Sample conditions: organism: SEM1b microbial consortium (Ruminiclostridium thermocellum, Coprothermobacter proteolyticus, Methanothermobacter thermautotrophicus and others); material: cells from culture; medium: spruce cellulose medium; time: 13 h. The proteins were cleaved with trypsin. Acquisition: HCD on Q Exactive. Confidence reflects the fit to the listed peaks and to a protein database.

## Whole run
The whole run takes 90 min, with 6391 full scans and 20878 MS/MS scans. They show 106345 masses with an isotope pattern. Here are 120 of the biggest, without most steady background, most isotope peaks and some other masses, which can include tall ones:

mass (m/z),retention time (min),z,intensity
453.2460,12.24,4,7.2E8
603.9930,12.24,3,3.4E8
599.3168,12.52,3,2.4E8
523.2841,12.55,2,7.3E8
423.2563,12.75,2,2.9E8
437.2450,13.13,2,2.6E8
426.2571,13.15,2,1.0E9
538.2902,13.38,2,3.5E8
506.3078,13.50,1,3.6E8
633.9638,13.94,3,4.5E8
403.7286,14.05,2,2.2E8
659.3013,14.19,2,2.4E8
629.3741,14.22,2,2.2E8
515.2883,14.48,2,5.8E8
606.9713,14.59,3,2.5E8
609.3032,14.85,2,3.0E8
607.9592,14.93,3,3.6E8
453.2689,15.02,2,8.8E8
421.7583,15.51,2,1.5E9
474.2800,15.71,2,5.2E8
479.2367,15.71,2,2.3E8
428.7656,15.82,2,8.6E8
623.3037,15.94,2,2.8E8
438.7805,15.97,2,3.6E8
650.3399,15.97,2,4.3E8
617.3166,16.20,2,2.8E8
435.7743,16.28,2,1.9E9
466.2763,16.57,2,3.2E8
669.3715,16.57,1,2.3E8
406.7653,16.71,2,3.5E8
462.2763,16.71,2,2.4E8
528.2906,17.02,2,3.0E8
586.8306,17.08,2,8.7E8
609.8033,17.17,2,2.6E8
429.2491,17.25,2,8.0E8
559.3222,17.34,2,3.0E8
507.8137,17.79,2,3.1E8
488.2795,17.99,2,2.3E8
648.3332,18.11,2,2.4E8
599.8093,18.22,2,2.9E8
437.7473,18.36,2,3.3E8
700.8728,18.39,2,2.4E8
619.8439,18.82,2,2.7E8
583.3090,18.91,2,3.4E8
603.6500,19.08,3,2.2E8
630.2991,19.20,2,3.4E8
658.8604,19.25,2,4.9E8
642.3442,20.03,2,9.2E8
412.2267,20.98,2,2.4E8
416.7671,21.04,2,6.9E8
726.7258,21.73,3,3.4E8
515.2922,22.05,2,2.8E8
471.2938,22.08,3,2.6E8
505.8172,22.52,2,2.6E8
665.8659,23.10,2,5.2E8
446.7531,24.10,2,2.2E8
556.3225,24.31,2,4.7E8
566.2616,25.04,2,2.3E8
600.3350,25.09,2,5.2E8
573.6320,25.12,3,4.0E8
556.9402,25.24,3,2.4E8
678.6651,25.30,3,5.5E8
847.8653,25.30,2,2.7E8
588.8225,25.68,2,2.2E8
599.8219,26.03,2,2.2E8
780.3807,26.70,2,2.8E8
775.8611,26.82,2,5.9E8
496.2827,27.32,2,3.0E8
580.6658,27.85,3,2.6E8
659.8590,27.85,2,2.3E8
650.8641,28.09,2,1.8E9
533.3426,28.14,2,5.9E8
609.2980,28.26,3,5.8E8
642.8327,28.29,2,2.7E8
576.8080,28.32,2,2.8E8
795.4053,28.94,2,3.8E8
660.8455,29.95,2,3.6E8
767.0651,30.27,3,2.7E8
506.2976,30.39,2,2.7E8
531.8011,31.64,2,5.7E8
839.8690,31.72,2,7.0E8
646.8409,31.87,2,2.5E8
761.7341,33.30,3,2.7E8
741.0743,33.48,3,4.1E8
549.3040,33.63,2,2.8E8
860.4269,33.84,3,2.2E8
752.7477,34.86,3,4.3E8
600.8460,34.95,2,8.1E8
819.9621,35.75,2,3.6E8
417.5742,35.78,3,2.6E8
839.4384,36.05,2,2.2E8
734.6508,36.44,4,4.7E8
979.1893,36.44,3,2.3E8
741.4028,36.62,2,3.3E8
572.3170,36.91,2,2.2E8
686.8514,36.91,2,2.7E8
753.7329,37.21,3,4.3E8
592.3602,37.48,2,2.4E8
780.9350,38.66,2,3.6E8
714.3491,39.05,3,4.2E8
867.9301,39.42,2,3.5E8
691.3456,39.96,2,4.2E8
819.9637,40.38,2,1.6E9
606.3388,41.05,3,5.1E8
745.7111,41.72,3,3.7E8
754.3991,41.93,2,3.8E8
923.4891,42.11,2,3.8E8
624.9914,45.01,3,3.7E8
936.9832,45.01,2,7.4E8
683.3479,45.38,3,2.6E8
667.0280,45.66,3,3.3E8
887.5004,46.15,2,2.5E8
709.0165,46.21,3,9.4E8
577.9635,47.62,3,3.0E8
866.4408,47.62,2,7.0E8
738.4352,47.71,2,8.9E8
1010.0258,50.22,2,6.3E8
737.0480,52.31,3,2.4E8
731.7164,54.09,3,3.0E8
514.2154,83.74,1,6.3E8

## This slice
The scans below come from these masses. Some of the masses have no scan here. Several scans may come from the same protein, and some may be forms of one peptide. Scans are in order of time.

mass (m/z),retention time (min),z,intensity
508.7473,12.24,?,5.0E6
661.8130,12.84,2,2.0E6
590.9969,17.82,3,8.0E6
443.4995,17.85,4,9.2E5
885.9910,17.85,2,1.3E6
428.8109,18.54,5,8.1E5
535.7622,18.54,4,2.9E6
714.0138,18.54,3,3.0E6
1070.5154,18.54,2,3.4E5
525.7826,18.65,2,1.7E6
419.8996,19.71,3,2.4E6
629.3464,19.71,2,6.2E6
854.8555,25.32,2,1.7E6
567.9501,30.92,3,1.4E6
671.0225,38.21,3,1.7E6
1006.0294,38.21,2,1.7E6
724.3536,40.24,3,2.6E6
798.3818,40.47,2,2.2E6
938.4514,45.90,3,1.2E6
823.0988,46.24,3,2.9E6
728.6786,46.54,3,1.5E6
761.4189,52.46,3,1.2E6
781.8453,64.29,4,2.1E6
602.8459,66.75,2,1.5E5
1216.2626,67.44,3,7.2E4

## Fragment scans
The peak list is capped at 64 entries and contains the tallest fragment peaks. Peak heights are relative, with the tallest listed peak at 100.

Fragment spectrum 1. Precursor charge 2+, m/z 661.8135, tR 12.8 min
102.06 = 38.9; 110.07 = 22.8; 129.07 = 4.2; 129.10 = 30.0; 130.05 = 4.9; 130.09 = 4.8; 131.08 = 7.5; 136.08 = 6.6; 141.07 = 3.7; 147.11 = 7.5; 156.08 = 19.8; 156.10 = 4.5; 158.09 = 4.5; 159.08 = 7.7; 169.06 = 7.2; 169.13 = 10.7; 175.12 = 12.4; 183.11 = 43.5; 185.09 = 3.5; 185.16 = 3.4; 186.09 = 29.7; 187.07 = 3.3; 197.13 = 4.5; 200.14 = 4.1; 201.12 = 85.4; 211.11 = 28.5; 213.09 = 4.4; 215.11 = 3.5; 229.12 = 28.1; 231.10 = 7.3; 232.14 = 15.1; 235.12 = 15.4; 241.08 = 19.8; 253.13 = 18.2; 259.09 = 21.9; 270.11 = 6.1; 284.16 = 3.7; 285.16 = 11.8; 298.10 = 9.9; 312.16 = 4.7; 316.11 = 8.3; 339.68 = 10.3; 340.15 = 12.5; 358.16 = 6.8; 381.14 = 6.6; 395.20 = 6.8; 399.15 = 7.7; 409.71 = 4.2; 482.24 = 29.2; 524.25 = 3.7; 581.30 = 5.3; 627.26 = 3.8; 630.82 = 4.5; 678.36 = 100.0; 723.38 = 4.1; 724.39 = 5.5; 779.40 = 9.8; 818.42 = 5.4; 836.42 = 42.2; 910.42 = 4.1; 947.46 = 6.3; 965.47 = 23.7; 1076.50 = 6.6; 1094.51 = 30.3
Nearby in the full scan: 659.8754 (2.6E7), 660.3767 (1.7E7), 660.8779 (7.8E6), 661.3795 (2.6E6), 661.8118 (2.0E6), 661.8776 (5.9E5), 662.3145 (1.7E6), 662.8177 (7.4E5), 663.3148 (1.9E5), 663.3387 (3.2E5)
Explained peaks: no ion series assigned
Assignment: not identified

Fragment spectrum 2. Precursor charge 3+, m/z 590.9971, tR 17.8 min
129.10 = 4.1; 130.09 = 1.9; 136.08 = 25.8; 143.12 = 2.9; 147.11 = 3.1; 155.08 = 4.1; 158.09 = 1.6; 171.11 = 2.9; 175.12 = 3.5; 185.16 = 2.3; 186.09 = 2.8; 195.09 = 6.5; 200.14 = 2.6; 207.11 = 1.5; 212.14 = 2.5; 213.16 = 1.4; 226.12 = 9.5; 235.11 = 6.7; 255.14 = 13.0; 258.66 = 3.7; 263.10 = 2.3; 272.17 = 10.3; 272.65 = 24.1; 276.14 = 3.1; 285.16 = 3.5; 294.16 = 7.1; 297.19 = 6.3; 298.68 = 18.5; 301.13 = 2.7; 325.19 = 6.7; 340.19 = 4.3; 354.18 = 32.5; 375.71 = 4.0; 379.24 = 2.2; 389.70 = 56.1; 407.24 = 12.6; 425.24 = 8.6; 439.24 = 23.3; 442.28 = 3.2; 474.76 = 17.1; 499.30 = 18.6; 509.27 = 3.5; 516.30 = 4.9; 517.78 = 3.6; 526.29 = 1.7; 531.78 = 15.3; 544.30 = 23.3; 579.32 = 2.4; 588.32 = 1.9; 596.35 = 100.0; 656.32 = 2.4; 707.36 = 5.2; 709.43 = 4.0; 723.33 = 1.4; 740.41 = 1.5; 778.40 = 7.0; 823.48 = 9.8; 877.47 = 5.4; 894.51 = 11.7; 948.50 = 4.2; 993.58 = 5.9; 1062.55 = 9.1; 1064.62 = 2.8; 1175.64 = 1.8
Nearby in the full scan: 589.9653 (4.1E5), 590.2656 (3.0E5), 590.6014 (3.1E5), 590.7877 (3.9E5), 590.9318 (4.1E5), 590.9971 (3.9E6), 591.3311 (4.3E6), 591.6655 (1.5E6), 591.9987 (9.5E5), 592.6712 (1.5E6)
Explained peaks: y1 = 175.12; y2 = 272.17; y4 = 442.28; y5 = 499.30; y6 = 596.35; y6++ = 298.68; y7 = 709.43; y8 = 823.48; y9 = 894.51; y10 = 993.58; y11 = 1064.62; b2 = 195.09; b3 = 294.16; b4 = 407.24; b5 = 544.30; b5++ = 272.65; b6 = 707.36; b6++ = 354.18; b7 = 778.40; b7++ = 389.70; b8 = 877.47; b8++ = 439.24; b9 = 948.50; b9++ = 474.76; b10 = 1062.55; b10++ = 531.78; b11 = 1175.64; b11++ = 588.32; y1-NH3 = 158.09; y2-NH3 = 255.14; y6-NH3 = 579.32; b3-H2O = 276.14; b5-H2O = 526.29; a4 = 379.24; a5 = 516.30; AV-CO internal = 143.12; PG internal = 155.08; AV internal = 171.11; VI-CO internal = 185.16; AN internal = 186.09; YA-CO internal = 207.11; VI internal = 213.16; PGA internal = 226.12; YA internal = 235.11; VAN internal = 285.16; HY internal = 301.13; NIP internal = 325.19; immonium Y = 136.08
Assignment: HGVIHYAVANIPGAVPR
Reliability: 0.99
Source protein: Alanine dehydrogenase (SAMN05660923_00097, A0A1H2QAR3, Tepidimicrobium xylanilyticum)

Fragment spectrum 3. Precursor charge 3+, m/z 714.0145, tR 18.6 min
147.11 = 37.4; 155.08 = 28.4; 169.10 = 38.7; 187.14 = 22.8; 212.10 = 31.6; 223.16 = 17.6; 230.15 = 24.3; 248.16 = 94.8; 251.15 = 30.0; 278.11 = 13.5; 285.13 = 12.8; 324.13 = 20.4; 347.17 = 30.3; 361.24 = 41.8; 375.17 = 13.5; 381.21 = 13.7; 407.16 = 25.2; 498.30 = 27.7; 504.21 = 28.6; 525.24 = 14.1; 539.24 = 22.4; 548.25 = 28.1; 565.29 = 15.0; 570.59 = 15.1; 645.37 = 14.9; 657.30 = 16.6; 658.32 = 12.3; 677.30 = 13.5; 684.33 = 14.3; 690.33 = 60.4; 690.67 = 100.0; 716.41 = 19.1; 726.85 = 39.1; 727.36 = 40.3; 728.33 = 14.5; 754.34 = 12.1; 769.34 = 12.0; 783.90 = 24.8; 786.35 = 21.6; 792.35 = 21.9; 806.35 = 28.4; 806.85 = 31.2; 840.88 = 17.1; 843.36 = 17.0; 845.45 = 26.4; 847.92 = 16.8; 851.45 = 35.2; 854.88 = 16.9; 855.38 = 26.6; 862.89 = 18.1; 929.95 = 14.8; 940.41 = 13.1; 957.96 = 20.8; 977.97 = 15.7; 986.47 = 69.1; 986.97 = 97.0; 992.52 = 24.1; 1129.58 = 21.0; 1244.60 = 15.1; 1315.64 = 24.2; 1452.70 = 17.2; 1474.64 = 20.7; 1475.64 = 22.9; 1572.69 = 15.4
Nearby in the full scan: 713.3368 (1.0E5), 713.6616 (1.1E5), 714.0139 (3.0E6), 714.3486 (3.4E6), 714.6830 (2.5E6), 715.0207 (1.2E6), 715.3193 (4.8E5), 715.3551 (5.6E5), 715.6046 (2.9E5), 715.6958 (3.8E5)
Explained peaks: y1 = 147.11; y2 = 248.16; y3 = 361.24; y4 = 498.30; y5 = 645.37; y6 = 716.41; y7 = 845.45; y8 = 992.52; y9 = 1129.58; y9++ = 565.29; y10 = 1244.60; y11 = 1315.64; y11++ = 658.32; y12 = 1452.70; y12++ = 726.85; y14++ = 847.92; y16++ = 957.96; y17++ = 986.47; y18+++ = 690.33; b2 = 169.10; y2-H2O = 230.15; PGG internal = 212.10; GGY internal = 278.11; HAD internal = 324.13; PGGY internal = 375.17; GGYE internal = 407.16; PGGYE internal = 504.21; y18+++ isotope = 690.67; y12++ isotope = 727.36; y17++ isotope = 986.97
Assignment: APGGYEIHADHFEAFHITK
Reliability: 0.99
Source protein: Asparagine--tRNA ligase (asnS, B5Y849, Coprothermobacter proteolyticus)

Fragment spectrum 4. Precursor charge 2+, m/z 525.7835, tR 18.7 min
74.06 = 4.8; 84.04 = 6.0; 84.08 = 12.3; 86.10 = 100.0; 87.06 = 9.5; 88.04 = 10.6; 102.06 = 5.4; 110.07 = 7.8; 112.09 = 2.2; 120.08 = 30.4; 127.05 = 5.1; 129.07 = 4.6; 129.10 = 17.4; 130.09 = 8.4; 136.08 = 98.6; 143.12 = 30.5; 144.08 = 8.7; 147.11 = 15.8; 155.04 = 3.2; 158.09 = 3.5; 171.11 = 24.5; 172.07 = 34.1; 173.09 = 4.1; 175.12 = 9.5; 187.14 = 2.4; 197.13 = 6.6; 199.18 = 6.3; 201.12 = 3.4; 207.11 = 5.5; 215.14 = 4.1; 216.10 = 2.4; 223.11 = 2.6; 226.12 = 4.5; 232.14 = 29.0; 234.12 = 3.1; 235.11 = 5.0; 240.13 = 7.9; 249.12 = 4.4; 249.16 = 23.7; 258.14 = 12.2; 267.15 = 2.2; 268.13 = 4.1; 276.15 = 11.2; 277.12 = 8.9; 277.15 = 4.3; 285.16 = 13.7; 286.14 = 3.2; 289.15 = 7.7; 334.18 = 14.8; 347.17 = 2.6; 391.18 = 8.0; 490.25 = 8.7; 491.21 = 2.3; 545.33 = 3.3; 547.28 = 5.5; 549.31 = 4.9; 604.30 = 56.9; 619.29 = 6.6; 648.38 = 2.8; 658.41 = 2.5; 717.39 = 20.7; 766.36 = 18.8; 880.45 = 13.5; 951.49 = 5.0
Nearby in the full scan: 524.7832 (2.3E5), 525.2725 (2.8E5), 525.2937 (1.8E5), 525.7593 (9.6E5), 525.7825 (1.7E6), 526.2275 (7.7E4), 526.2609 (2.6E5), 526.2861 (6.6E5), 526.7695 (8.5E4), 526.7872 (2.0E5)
Explained peaks: y1 = 175.12; y2 = 232.14; y3 = 347.17; y5 = 547.28; y6 = 604.30; y7 = 717.39; y8 = 880.45; y9 = 951.49; b2 = 171.11; b3 = 334.18; y1-NH3 = 158.09; a2 = 143.12; SL internal = 201.12; AY-CO internal = 207.11; AY internal = 235.11; IGS-H2O internal = 240.13; YI-CO internal = 249.16; IGS internal = 258.14; YI internal = 277.15; LDG internal = 286.14; immonium L/I = 86.10; immonium D = 88.04; immonium R-NH3 = 112.09; immonium Y = 136.08
Assignment: VAYIGSLDGR
Reliability: 0.99
Source protein: Serine/threonine protein kinase (DNK57_03825, A0A842YM29, Methanothermobacter thermautotrophicus)
Likely interfering peptide: NGIFEVDEK/2 at m/z 525.76, with y1 = 147.11; b2 = 172.07; y2 = 276.15; b3 = 285.16; y3 = 391.18; y4 = 490.25; y5 = 619.29; y6 = 766.36

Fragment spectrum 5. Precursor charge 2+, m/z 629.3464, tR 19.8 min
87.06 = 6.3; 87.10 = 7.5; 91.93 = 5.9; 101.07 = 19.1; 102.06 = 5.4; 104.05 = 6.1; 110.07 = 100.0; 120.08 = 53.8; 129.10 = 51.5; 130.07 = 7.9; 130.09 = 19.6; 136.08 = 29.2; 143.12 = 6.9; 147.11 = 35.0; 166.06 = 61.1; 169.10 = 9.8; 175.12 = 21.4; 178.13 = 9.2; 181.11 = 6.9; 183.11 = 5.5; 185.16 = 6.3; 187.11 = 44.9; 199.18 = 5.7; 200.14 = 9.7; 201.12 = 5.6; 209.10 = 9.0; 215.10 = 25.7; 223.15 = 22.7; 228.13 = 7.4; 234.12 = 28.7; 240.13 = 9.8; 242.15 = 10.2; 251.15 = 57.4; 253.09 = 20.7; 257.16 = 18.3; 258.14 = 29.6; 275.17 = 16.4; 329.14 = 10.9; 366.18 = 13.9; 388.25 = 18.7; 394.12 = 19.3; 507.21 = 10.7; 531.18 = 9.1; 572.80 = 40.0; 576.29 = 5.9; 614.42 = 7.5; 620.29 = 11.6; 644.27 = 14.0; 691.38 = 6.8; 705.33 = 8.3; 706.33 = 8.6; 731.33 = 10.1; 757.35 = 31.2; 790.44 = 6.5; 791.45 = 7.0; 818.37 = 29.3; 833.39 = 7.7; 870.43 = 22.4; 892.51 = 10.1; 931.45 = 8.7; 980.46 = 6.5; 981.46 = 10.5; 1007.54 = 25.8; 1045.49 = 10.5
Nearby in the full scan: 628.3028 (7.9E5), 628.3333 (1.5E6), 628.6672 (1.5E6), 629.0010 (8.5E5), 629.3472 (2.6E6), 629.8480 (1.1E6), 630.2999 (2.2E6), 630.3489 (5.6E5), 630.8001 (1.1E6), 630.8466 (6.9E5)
Explained peaks: y1 = 147.11; y2 = 275.17; y3 = 388.25; y5 = 614.42; y7 = 892.51; y8 = 1007.54; y9++ = 572.80; b2 = 251.15; b3 = 366.18; b5 = 644.27; b6 = 757.35; b7 = 870.43; y1-H2O = 129.10; y1-NH3 = 130.09; y2-H2O = 257.16; y2-NH3 = 258.14; a2 = 223.15; LQ internal = 242.15; HD internal = 253.09; DYD internal = 394.12; DYDL internal = 507.21; HDYD internal = 531.18; immonium Q = 101.07; immonium H = 110.07; immonium Y = 136.08
Assignment: IHDYDLLLQK
Reliability: 0.99
Source protein: Asparagine--tRNA ligase (asnS, B5Y849, Coprothermobacter proteolyticus)
Likely interfering peptide: DVNLSYEYTR/2 at m/z 630.30, with y1 = 175.12; b2 = 215.10; b3 = 329.14; y5 = 731.33; y6 = 818.37; y7 = 931.45; y8 = 1045.49

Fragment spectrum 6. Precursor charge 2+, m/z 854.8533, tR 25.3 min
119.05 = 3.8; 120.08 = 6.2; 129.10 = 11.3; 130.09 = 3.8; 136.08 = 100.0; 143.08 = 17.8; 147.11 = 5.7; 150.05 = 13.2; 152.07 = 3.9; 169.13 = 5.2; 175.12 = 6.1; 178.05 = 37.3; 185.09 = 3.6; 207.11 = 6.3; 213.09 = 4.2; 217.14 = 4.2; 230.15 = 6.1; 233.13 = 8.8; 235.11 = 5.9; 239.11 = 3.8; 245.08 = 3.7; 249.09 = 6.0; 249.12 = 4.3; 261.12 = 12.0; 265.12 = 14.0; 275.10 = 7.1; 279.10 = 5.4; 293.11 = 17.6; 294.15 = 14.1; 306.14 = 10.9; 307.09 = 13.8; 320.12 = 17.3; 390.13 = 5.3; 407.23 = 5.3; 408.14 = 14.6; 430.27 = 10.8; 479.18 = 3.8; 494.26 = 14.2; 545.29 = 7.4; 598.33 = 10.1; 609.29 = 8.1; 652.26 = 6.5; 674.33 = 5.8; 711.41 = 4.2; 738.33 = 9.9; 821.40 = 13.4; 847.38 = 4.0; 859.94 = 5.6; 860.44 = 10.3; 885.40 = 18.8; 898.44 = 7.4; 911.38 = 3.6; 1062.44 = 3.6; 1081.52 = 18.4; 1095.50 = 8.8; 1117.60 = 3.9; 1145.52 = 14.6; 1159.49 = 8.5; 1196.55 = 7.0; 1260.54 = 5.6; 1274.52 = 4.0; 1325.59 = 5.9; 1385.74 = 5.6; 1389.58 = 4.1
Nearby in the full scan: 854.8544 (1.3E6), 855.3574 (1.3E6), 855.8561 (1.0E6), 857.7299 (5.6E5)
Explained peaks: no ion series assigned
Assignment: no confident match

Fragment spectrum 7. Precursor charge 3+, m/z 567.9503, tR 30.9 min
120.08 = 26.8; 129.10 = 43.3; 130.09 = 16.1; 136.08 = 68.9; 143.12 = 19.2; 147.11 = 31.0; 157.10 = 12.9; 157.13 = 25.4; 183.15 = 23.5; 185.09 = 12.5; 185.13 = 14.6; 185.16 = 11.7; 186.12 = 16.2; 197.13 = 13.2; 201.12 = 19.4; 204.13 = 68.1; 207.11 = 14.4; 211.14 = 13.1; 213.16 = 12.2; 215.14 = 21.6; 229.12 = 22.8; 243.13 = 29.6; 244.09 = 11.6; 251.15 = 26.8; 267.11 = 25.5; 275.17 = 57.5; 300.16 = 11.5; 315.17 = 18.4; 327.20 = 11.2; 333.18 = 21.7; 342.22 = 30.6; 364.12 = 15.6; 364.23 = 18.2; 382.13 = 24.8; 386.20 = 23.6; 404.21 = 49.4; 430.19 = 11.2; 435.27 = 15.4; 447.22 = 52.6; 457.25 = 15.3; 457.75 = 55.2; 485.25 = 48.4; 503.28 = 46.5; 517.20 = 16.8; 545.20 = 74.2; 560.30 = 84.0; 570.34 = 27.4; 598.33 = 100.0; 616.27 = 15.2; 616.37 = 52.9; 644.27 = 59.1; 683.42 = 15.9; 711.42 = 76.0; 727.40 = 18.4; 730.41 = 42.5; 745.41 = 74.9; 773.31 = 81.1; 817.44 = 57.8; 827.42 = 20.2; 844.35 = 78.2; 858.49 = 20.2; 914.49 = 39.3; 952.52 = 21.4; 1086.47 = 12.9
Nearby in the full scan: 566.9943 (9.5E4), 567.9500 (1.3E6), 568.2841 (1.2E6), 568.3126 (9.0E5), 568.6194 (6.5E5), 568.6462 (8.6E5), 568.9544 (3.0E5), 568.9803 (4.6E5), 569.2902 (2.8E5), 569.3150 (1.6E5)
Explained peaks: y1 = 147.11; y2 = 204.13; y3 = 275.17; y4 = 404.21; y5 = 503.28; y6 = 616.37; y7 = 745.41; y8 = 858.49; b2 = 267.11; b3 = 382.13; b4 = 545.20; b5 = 644.27; b6 = 773.31; b7 = 844.35; b9 = 1086.47; y1-H2O = 129.10; y1-NH3 = 130.09; y2-H2O = 186.12; y4-H2O = 386.20; y7-H2O = 727.40; b3-H2O = 364.12; a4 = 517.20; a5 = 616.27; AI-CO internal = 157.13; AI internal = 185.13; LV-CO internal = 185.16; VE-CO internal = 201.12; LV internal = 213.16; IE-CO internal = 215.14; VE internal = 229.12; IE internal = 243.13; VEA internal = 300.16; immonium Y = 136.08
Assignment: HEDYVEAIELVEAGK
Reliability: 0.99
Source protein: Alcohol dehydrogenase GroES domain protein (Cthe_0388, A3DCE7, Acetivibrio thermocellus)

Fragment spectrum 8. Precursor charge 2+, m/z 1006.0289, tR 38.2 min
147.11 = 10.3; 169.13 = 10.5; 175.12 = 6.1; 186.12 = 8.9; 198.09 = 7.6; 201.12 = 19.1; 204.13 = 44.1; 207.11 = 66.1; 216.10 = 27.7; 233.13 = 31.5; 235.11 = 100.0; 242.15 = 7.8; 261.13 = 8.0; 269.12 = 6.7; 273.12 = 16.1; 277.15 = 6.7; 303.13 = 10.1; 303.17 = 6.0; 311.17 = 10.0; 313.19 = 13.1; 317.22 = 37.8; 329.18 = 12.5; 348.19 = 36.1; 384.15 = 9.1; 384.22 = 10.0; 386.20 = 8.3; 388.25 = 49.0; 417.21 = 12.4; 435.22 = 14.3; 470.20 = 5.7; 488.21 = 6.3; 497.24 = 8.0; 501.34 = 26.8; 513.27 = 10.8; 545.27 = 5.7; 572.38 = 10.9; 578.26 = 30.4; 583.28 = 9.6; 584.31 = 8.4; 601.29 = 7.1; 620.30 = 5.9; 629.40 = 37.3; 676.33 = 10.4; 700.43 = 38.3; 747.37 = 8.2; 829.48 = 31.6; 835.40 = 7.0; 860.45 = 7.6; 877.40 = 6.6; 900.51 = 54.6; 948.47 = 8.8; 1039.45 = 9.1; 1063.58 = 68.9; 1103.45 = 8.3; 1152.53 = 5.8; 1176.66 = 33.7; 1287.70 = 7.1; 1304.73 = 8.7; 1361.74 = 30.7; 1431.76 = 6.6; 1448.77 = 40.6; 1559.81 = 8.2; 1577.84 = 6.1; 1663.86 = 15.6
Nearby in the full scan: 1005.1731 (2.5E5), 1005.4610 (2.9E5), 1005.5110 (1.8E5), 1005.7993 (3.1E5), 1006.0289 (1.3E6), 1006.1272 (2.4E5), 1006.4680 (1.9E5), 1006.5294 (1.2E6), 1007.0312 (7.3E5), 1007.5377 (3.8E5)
Explained peaks: y1 = 147.11; y2 = 204.13; y3 = 317.22; y4 = 388.25; y5 = 501.34; y6 = 572.38; y7 = 629.40; y8 = 700.43; y9 = 829.48; y10 = 900.51; y11 = 1063.58; y12 = 1176.66; y13 = 1304.73; y14 = 1361.74; y15 = 1448.77; y17 = 1663.86; b2 = 235.11; b3 = 348.19; b4 = 435.22; b8 = 835.40; y2-H2O = 186.12; y13-NH3 = 1287.70; y15-NH3 = 1431.76; y16-NH3 = 1559.81; b4-H2O = 417.21; b5-H2O = 545.27; a2 = 207.11; SQ-H2O internal = 198.09; LS internal = 201.12; SQ internal = 216.10; QL internal = 242.15; QSG internal = 273.12; YL internal = 277.15; SQS internal = 303.13; LSQ-H2O internal = 311.17; AGAL internal = 313.19; LSQ internal = 329.18; SGQL internal = 386.20
Assignment: AYLSQSGQLYAEAGALALGK
Reliability: 0.99
Source protein: Asparagine--tRNA ligase (asnS, B5Y849, Coprothermobacter proteolyticus)

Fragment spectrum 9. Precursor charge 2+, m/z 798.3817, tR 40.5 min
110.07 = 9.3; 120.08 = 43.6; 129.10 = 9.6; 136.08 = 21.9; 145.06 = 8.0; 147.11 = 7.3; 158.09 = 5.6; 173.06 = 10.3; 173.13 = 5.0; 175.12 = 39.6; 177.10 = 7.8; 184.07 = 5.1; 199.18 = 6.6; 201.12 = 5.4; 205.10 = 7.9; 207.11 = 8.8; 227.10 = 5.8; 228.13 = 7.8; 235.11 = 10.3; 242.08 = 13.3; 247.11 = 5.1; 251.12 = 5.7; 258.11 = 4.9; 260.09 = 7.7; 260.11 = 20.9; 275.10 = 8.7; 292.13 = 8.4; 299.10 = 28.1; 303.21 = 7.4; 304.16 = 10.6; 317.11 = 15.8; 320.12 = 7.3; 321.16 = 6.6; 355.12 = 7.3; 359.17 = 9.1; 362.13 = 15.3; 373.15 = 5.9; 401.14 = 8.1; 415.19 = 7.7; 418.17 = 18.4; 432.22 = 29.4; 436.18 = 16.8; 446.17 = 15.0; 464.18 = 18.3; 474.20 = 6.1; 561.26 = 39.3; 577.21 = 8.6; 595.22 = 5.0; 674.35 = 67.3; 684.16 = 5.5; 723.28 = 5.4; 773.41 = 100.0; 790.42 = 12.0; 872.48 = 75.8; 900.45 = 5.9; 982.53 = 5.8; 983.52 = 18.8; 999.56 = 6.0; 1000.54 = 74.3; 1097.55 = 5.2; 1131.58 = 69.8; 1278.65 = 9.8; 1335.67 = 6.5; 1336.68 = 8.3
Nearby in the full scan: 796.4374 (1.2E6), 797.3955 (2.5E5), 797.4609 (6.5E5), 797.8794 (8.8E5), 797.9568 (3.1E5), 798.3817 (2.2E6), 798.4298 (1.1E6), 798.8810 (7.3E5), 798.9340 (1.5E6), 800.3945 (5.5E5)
Explained peaks: y1 = 175.12; y2 = 304.16; y3 = 432.22; y4 = 561.26; y5 = 674.35; y6 = 773.41; y7 = 872.48; y8 = 1000.54; y9 = 1131.58; y10 = 1278.65; y11 = 1335.67; b2 = 173.06; b3 = 260.09; b4 = 317.11; b5 = 464.18; b6 = 595.22; b7 = 723.28; y1-NH3 = 158.09; y3-NH3 = 415.19; y8-H2O = 982.53; y8-NH3 = 983.52; b3-H2O = 242.08; b4-H2O = 299.10; b5-H2O = 446.17; b6-H2O = 577.21; a2 = 145.06; a5 = 436.18; GF-CO internal = 177.10; GF internal = 205.10; QV internal = 228.13; EQ internal = 258.11; MQ internal = 260.11; SGF internal = 292.13; MQV internal = 359.17; immonium F = 120.08; y11 isotope = 1336.68
Assignment: DGSGFMQVVLEQER with an M+1 precursor
Reliability: 0.99
Source protein: Asparagine--tRNA ligase (asnS, B5Y849, Coprothermobacter proteolyticus)

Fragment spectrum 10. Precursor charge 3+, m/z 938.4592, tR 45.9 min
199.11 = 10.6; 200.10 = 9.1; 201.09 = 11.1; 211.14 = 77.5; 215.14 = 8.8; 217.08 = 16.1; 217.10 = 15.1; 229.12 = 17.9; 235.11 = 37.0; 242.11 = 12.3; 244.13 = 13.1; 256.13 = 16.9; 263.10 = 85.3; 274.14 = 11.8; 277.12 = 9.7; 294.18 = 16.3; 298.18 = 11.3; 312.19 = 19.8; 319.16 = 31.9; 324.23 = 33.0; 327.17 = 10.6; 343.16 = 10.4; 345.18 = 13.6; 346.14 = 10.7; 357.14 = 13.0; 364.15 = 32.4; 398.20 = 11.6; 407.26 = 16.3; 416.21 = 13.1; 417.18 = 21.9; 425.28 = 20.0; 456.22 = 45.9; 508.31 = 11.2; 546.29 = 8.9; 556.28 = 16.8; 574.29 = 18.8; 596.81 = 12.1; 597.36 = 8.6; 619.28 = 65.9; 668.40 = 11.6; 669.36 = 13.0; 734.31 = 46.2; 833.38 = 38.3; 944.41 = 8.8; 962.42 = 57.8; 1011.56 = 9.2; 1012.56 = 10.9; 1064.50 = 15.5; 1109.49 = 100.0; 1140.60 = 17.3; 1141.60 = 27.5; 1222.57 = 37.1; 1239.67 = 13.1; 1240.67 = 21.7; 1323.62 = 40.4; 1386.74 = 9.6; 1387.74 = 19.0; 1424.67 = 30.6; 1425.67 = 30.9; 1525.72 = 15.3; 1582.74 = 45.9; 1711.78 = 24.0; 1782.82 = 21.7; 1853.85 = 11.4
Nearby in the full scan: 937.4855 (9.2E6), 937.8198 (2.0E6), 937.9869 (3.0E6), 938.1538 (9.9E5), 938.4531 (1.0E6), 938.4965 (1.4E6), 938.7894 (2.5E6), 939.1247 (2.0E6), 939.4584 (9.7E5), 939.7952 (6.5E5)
Explained peaks: y3 = 319.16; y4 = 456.22; y5 = 619.28; y6 = 734.31; y7 = 833.38; y8 = 962.42; y9 = 1109.49; y10 = 1222.57; y11 = 1323.62; y12 = 1424.67; y13 = 1525.72; y14 = 1582.74; y15 = 1711.78; y16 = 1782.82; y17 = 1853.85; b2 = 263.10; b3 = 364.15; b5 = 574.29; y2-H2O = 244.13; y8-H2O = 944.41; b3-H2O = 346.14; b5-H2O = 556.28; b6-H2O = 669.36; a2 = 235.11; a5 = 546.29; TP internal = 199.11; AE internal = 201.09; PI internal = 211.14; IT internal = 215.14; DT internal = 217.08; EV internal = 229.12; TTA-H2O internal = 256.13; TTA internal = 274.14; FE internal = 277.12; TPI-H2O internal = 294.18; TPI internal = 312.19; PII internal = 324.23; AAAE internal = 343.16; TTAA internal = 345.18; TPII internal = 425.28; PIITTA internal = 597.36; y12 isotope = 1425.67
Assignment: FDTPIITTAAAEGTTTLFEVDYHGDK
Reliability: 0.99
Source protein: Asparagine--tRNA ligase (asnS, B5Y849, Coprothermobacter proteolyticus)

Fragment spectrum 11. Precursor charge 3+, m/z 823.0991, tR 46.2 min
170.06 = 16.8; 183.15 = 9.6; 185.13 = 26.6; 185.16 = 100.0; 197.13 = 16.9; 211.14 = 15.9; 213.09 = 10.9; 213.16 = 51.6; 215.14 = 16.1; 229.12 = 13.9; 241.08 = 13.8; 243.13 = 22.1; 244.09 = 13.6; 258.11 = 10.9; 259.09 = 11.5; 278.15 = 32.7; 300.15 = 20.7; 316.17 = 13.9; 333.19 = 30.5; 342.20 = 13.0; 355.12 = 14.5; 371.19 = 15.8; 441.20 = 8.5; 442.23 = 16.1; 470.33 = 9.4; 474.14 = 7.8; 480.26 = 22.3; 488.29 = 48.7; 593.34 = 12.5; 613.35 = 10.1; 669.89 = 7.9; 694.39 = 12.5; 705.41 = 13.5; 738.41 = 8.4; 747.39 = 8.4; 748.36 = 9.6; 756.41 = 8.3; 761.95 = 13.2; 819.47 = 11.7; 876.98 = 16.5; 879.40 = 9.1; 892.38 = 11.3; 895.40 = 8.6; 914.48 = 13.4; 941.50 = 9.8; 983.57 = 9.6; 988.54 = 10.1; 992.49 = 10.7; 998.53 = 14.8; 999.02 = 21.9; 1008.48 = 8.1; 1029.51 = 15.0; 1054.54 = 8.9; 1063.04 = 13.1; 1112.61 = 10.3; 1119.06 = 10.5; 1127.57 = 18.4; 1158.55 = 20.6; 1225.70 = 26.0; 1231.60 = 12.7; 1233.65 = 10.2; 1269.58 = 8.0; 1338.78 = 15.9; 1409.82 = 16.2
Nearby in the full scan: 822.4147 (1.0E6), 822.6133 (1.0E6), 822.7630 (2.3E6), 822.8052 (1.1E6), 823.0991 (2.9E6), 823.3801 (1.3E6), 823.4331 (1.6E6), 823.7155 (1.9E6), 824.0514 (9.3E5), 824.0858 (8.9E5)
Explained peaks: y2 = 278.15; y4 = 488.29; y8 = 983.57; y9 = 1112.61; y10 = 1225.70; y10++ = 613.35; y11 = 1338.78; y11++ = 669.89; y12 = 1409.82; y12++ = 705.41; y13++ = 761.95; y14++ = 819.47; y15++ = 876.98; y16++ = 941.50; y17++ = 998.53; y18++ = 1063.04; y19++ = 1127.57; b2 = 213.16; b3 = 342.20; y18-NH3++ = 1054.54; y19-NH3++ = 1119.06; a2 = 185.16; parent++ = 1233.65; PL-CO internal = 183.15; LA internal = 185.13; PL internal = 211.14; LE-CO internal = 215.14; DL internal = 229.12; EE-H2O internal = 241.08; LE internal = 243.13; EN internal = 244.09; EE internal = 259.09; DLA internal = 300.15; NEDD internal = 474.14; y17++ isotope = 999.02
Assignment: VLEENEDDLAILERPLEPLMK with an M+1 precursor
Reliability: 0.99
Source protein: Asparagine--tRNA ligase (asnS, B5Y849, Coprothermobacter proteolyticus)

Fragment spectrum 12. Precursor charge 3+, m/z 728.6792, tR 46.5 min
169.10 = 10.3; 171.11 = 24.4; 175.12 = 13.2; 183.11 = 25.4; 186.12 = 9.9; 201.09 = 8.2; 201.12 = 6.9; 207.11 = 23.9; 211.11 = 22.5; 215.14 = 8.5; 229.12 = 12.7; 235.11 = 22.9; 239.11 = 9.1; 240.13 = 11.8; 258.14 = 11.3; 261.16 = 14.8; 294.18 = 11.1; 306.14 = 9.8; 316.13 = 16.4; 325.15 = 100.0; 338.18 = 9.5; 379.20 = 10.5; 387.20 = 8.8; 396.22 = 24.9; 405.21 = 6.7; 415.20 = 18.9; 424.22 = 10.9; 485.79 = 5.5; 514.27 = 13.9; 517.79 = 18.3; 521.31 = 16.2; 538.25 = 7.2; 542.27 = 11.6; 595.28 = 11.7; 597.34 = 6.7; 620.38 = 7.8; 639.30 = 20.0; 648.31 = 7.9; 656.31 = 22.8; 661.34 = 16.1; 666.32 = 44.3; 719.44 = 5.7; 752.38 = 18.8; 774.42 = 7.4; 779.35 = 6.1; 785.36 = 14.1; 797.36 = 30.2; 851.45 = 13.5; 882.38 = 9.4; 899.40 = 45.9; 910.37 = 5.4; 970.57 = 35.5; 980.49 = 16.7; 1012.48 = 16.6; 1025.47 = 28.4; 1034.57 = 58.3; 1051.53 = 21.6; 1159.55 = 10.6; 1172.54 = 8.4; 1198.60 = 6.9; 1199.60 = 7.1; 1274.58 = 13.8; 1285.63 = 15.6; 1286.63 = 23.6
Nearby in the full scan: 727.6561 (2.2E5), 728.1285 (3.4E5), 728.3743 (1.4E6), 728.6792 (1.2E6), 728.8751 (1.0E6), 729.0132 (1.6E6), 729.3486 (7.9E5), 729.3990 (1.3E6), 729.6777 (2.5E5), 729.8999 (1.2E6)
Explained peaks: y1 = 175.12; y2 = 338.18; y4 = 542.27; y5 = 656.31; y6 = 785.36; y7 = 899.40; y8 = 1012.48; y9 = 1159.55; y10 = 1274.58; b2 = 239.11; b5 = 595.28; b6 = 666.32; b7 = 797.36; b9 = 1025.47; b10 = 1172.54; b11 = 1285.63; y7-NH3 = 882.38; b6-H2O = 648.31; b6-NH3++ = 325.15; b7-H2O = 779.35; ID-CO internal = 201.12; TI internal = 215.14; ID internal = 229.12; b11 isotope = 1286.63
Assignment: HTIENAMIDFLNENGFYR
Reliability: 0.99
Source protein: Asparagine--tRNA ligase (asnS, B5Y849, Coprothermobacter proteolyticus)
Likely interfering peptide: AVSFAEVLTDEFK/2 at m/z 728.37, with b2 = 171.11; b3 = 258.14; y2 = 294.18; b4 = 405.21; y4 = 538.25; y5 = 639.30; y6 = 752.38; y7 = 851.45; y8 = 980.49; y9 = 1051.53; y10 = 1198.60

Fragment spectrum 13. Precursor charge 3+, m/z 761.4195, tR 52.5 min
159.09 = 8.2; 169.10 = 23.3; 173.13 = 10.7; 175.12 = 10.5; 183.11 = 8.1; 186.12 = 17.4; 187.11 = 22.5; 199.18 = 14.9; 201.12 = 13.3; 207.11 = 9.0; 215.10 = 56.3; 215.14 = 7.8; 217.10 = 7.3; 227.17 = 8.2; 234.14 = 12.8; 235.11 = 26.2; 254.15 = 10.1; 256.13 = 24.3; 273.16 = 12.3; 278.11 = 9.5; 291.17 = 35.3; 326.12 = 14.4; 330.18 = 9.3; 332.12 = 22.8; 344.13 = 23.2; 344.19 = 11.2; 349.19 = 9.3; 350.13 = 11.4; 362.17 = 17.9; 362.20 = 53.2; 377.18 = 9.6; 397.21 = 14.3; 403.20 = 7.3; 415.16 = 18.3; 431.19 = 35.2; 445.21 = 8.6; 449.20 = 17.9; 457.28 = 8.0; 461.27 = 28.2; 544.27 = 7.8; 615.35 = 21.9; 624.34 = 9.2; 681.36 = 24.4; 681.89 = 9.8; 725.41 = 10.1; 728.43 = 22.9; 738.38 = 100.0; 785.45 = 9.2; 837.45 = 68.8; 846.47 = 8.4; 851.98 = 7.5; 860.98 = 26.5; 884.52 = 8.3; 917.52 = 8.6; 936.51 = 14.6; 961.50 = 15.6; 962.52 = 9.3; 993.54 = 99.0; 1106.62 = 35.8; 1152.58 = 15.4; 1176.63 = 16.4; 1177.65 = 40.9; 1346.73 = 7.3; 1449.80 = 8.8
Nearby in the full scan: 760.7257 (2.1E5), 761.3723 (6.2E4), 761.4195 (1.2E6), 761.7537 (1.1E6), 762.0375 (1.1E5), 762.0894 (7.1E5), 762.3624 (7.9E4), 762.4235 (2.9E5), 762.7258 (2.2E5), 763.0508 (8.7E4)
Explained peaks: no ion series assigned
Assignment: no reliable match

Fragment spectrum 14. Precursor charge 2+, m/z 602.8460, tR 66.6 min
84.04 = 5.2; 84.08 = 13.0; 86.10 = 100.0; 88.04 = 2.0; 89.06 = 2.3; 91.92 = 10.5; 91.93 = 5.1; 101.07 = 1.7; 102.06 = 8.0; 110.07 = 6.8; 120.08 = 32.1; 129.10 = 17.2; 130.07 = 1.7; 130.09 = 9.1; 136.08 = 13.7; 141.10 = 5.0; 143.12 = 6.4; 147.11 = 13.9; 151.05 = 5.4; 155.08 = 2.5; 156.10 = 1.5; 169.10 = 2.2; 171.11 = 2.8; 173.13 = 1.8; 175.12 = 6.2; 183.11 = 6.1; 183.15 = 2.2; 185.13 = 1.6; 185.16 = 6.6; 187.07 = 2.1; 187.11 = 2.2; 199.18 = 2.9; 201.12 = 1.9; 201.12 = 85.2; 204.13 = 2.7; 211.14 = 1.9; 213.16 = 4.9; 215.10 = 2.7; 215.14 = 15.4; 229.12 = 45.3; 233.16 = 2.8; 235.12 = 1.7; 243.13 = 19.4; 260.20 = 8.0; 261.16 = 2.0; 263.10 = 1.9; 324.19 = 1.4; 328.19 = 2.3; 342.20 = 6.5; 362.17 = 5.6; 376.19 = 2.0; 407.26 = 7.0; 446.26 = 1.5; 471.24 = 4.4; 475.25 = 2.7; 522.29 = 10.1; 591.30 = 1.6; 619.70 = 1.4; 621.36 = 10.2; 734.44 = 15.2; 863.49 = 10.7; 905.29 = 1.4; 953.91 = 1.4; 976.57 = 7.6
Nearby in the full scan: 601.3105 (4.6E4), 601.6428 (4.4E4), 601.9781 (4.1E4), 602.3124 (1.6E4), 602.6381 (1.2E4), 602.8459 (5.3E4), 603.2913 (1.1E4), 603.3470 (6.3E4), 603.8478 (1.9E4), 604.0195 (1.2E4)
Explained peaks: y1 = 147.11; y2 = 260.20; y3 = 407.26; y4 = 522.29; y5 = 621.36; y6 = 734.44; y7 = 863.49; y8 = 976.57; b2 = 229.12; b3 = 342.20; b4 = 471.24; y1-H2O = 129.10; y1-NH3 = 130.09; b3-H2O = 324.19; a1 = 88.04; a2 = 201.12; IV-CO internal = 185.16; VD-CO internal = 187.11; IV internal = 213.16; VD internal = 215.10; LE-CO internal = 215.14; FL-CO internal = 233.16; LE internal = 243.13; FL internal = 261.16; DF internal = 263.10; IVD internal = 328.19; VDF internal = 362.17; DFL internal = 376.19; IVDF internal = 475.25; immonium E-H2O = 84.04; immonium K-NH3 = 84.08; immonium L/I = 86.10; immonium E = 102.06; immonium F = 120.08
Assignment: DLLEIVDFLK
Reliability: 0.99
Source protein: ATP-dependent zinc metalloprotease FtsH (ftsH, B5Y8Z9, Coprothermobacter proteolyticus)

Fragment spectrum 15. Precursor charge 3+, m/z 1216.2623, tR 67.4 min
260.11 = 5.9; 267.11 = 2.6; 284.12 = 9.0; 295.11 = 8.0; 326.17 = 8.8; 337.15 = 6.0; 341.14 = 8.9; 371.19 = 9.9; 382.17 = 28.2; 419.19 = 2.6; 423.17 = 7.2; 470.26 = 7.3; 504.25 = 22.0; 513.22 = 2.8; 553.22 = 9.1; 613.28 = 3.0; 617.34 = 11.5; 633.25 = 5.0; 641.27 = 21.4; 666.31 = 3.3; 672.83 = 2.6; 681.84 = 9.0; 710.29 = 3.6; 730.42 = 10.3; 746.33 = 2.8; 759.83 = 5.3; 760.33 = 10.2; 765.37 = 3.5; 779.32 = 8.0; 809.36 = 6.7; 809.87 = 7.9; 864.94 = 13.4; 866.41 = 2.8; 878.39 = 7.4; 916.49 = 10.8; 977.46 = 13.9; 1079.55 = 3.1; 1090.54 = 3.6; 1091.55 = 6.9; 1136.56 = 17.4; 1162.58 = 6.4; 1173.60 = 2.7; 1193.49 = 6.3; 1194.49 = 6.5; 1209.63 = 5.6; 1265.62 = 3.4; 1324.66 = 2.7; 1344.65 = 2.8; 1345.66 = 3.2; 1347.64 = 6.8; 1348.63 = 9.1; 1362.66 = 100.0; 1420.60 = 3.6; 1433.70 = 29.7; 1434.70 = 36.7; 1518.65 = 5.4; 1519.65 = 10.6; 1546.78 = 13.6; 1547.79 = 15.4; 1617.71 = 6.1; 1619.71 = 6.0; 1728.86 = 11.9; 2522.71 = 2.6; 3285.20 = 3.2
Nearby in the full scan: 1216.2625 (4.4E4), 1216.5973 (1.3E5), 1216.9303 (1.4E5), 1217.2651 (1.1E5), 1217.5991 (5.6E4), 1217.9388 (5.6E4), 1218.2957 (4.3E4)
Explained peaks: y5 = 504.25; y6 = 617.34; y7 = 730.42; y9 = 916.49; y10 = 1079.55; y11 = 1136.56; y12 = 1265.62; y13 = 1362.66; y13++ = 681.84; y14 = 1433.70; y15 = 1546.78; b3 = 382.17; b4 = 513.22; b5 = 641.27; b10 = 1193.49; b13 = 1518.65; b14 = 1617.71; y13-H2O = 1344.65; y13-H2O++ = 672.83; y15-NH3++ = 765.37; a5 = 613.28; MQ internal = 260.11; YM-CO internal = 267.11; PEG internal = 284.12; YM internal = 295.11; PEV internal = 326.17; QPD internal = 341.14; LAAD internal = 371.19; YMQ internal = 423.17; PDPEN internal = 553.22; PEGYGE internal = 633.25; PENPEV internal = 666.31; b10 isotope = 1194.49; y13-H2O isotope = 1345.66; y14 isotope = 1434.70; y15 isotope = 1547.79
Assignment: AFYMQPDPENPEVVLAADLLAPEGYGEIIGGSQR
Reliability: 0.90
Source protein: Asparagine--tRNA ligase (asnS, B5Y849, Coprothermobacter proteolyticus)

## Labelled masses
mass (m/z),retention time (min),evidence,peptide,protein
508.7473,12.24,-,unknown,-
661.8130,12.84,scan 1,unknown,-
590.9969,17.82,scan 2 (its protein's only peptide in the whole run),HGVIHYAVANIPGAVPR,Alanine dehydrogenase (A0A1H2QAR3) (rests on one peptide)
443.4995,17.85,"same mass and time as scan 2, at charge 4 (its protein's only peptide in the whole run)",HGVIHYAVANIPGAVPR,Alanine dehydrogenase (A0A1H2QAR3) (rests on one peptide)
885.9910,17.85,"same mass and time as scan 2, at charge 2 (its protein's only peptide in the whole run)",HGVIHYAVANIPGAVPR,Alanine dehydrogenase (A0A1H2QAR3) (rests on one peptide)
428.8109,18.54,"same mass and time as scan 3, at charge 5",APGGYEIHADHFEAFHITK,asnS
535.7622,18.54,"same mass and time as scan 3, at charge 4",APGGYEIHADHFEAFHITK,asnS
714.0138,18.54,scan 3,APGGYEIHADHFEAFHITK,asnS
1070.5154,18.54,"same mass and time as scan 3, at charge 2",APGGYEIHADHFEAFHITK,asnS
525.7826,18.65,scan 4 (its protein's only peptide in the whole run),VAYIGSLDGR,Serine/threonine protein kinase (A0A842YM29) (rests on one peptide)
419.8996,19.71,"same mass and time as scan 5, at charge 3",IHDYDLLLQK,asnS
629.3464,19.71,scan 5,IHDYDLLLQK,asnS
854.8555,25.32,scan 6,unknown,-
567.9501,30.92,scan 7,HEDYVEAIELVEAGK,Alcohol dehydrogenase GroES domain protein (A3DCE7)
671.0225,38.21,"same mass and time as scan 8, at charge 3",AYLSQSGQLYAEAGALALGK,asnS
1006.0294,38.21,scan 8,AYLSQSGQLYAEAGALALGK,asnS
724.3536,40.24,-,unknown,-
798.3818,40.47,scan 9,DGSGFMQVVLEQER with an M+1 precursor,asnS
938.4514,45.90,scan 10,FDTPIITTAAAEGTTTLFEVDYHGDK,asnS
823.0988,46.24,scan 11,VLEENEDDLAILERPLEPLMK with an M+1 precursor,asnS
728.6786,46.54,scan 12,HTIENAMIDFLNENGFYR,asnS
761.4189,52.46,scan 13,unknown,-
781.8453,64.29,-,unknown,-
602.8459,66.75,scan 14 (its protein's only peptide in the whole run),DLLEIVDFLK,ftsH (rests on one peptide)
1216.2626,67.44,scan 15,AFYMQPDPENPEVVLAADLLAPEGYGEIIGGSQR,asnS

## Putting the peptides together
- Scans 3, 5, 8, 9, 10, 11, 12 and 15: 8 peptides of Asparagine--tRNA ligase (asnS, B5Y849, Coprothermobacter proteolyticus). These scans cover residues 37-50, 80-98, 133-196, 248-268 and 325-368 of its 428 residues.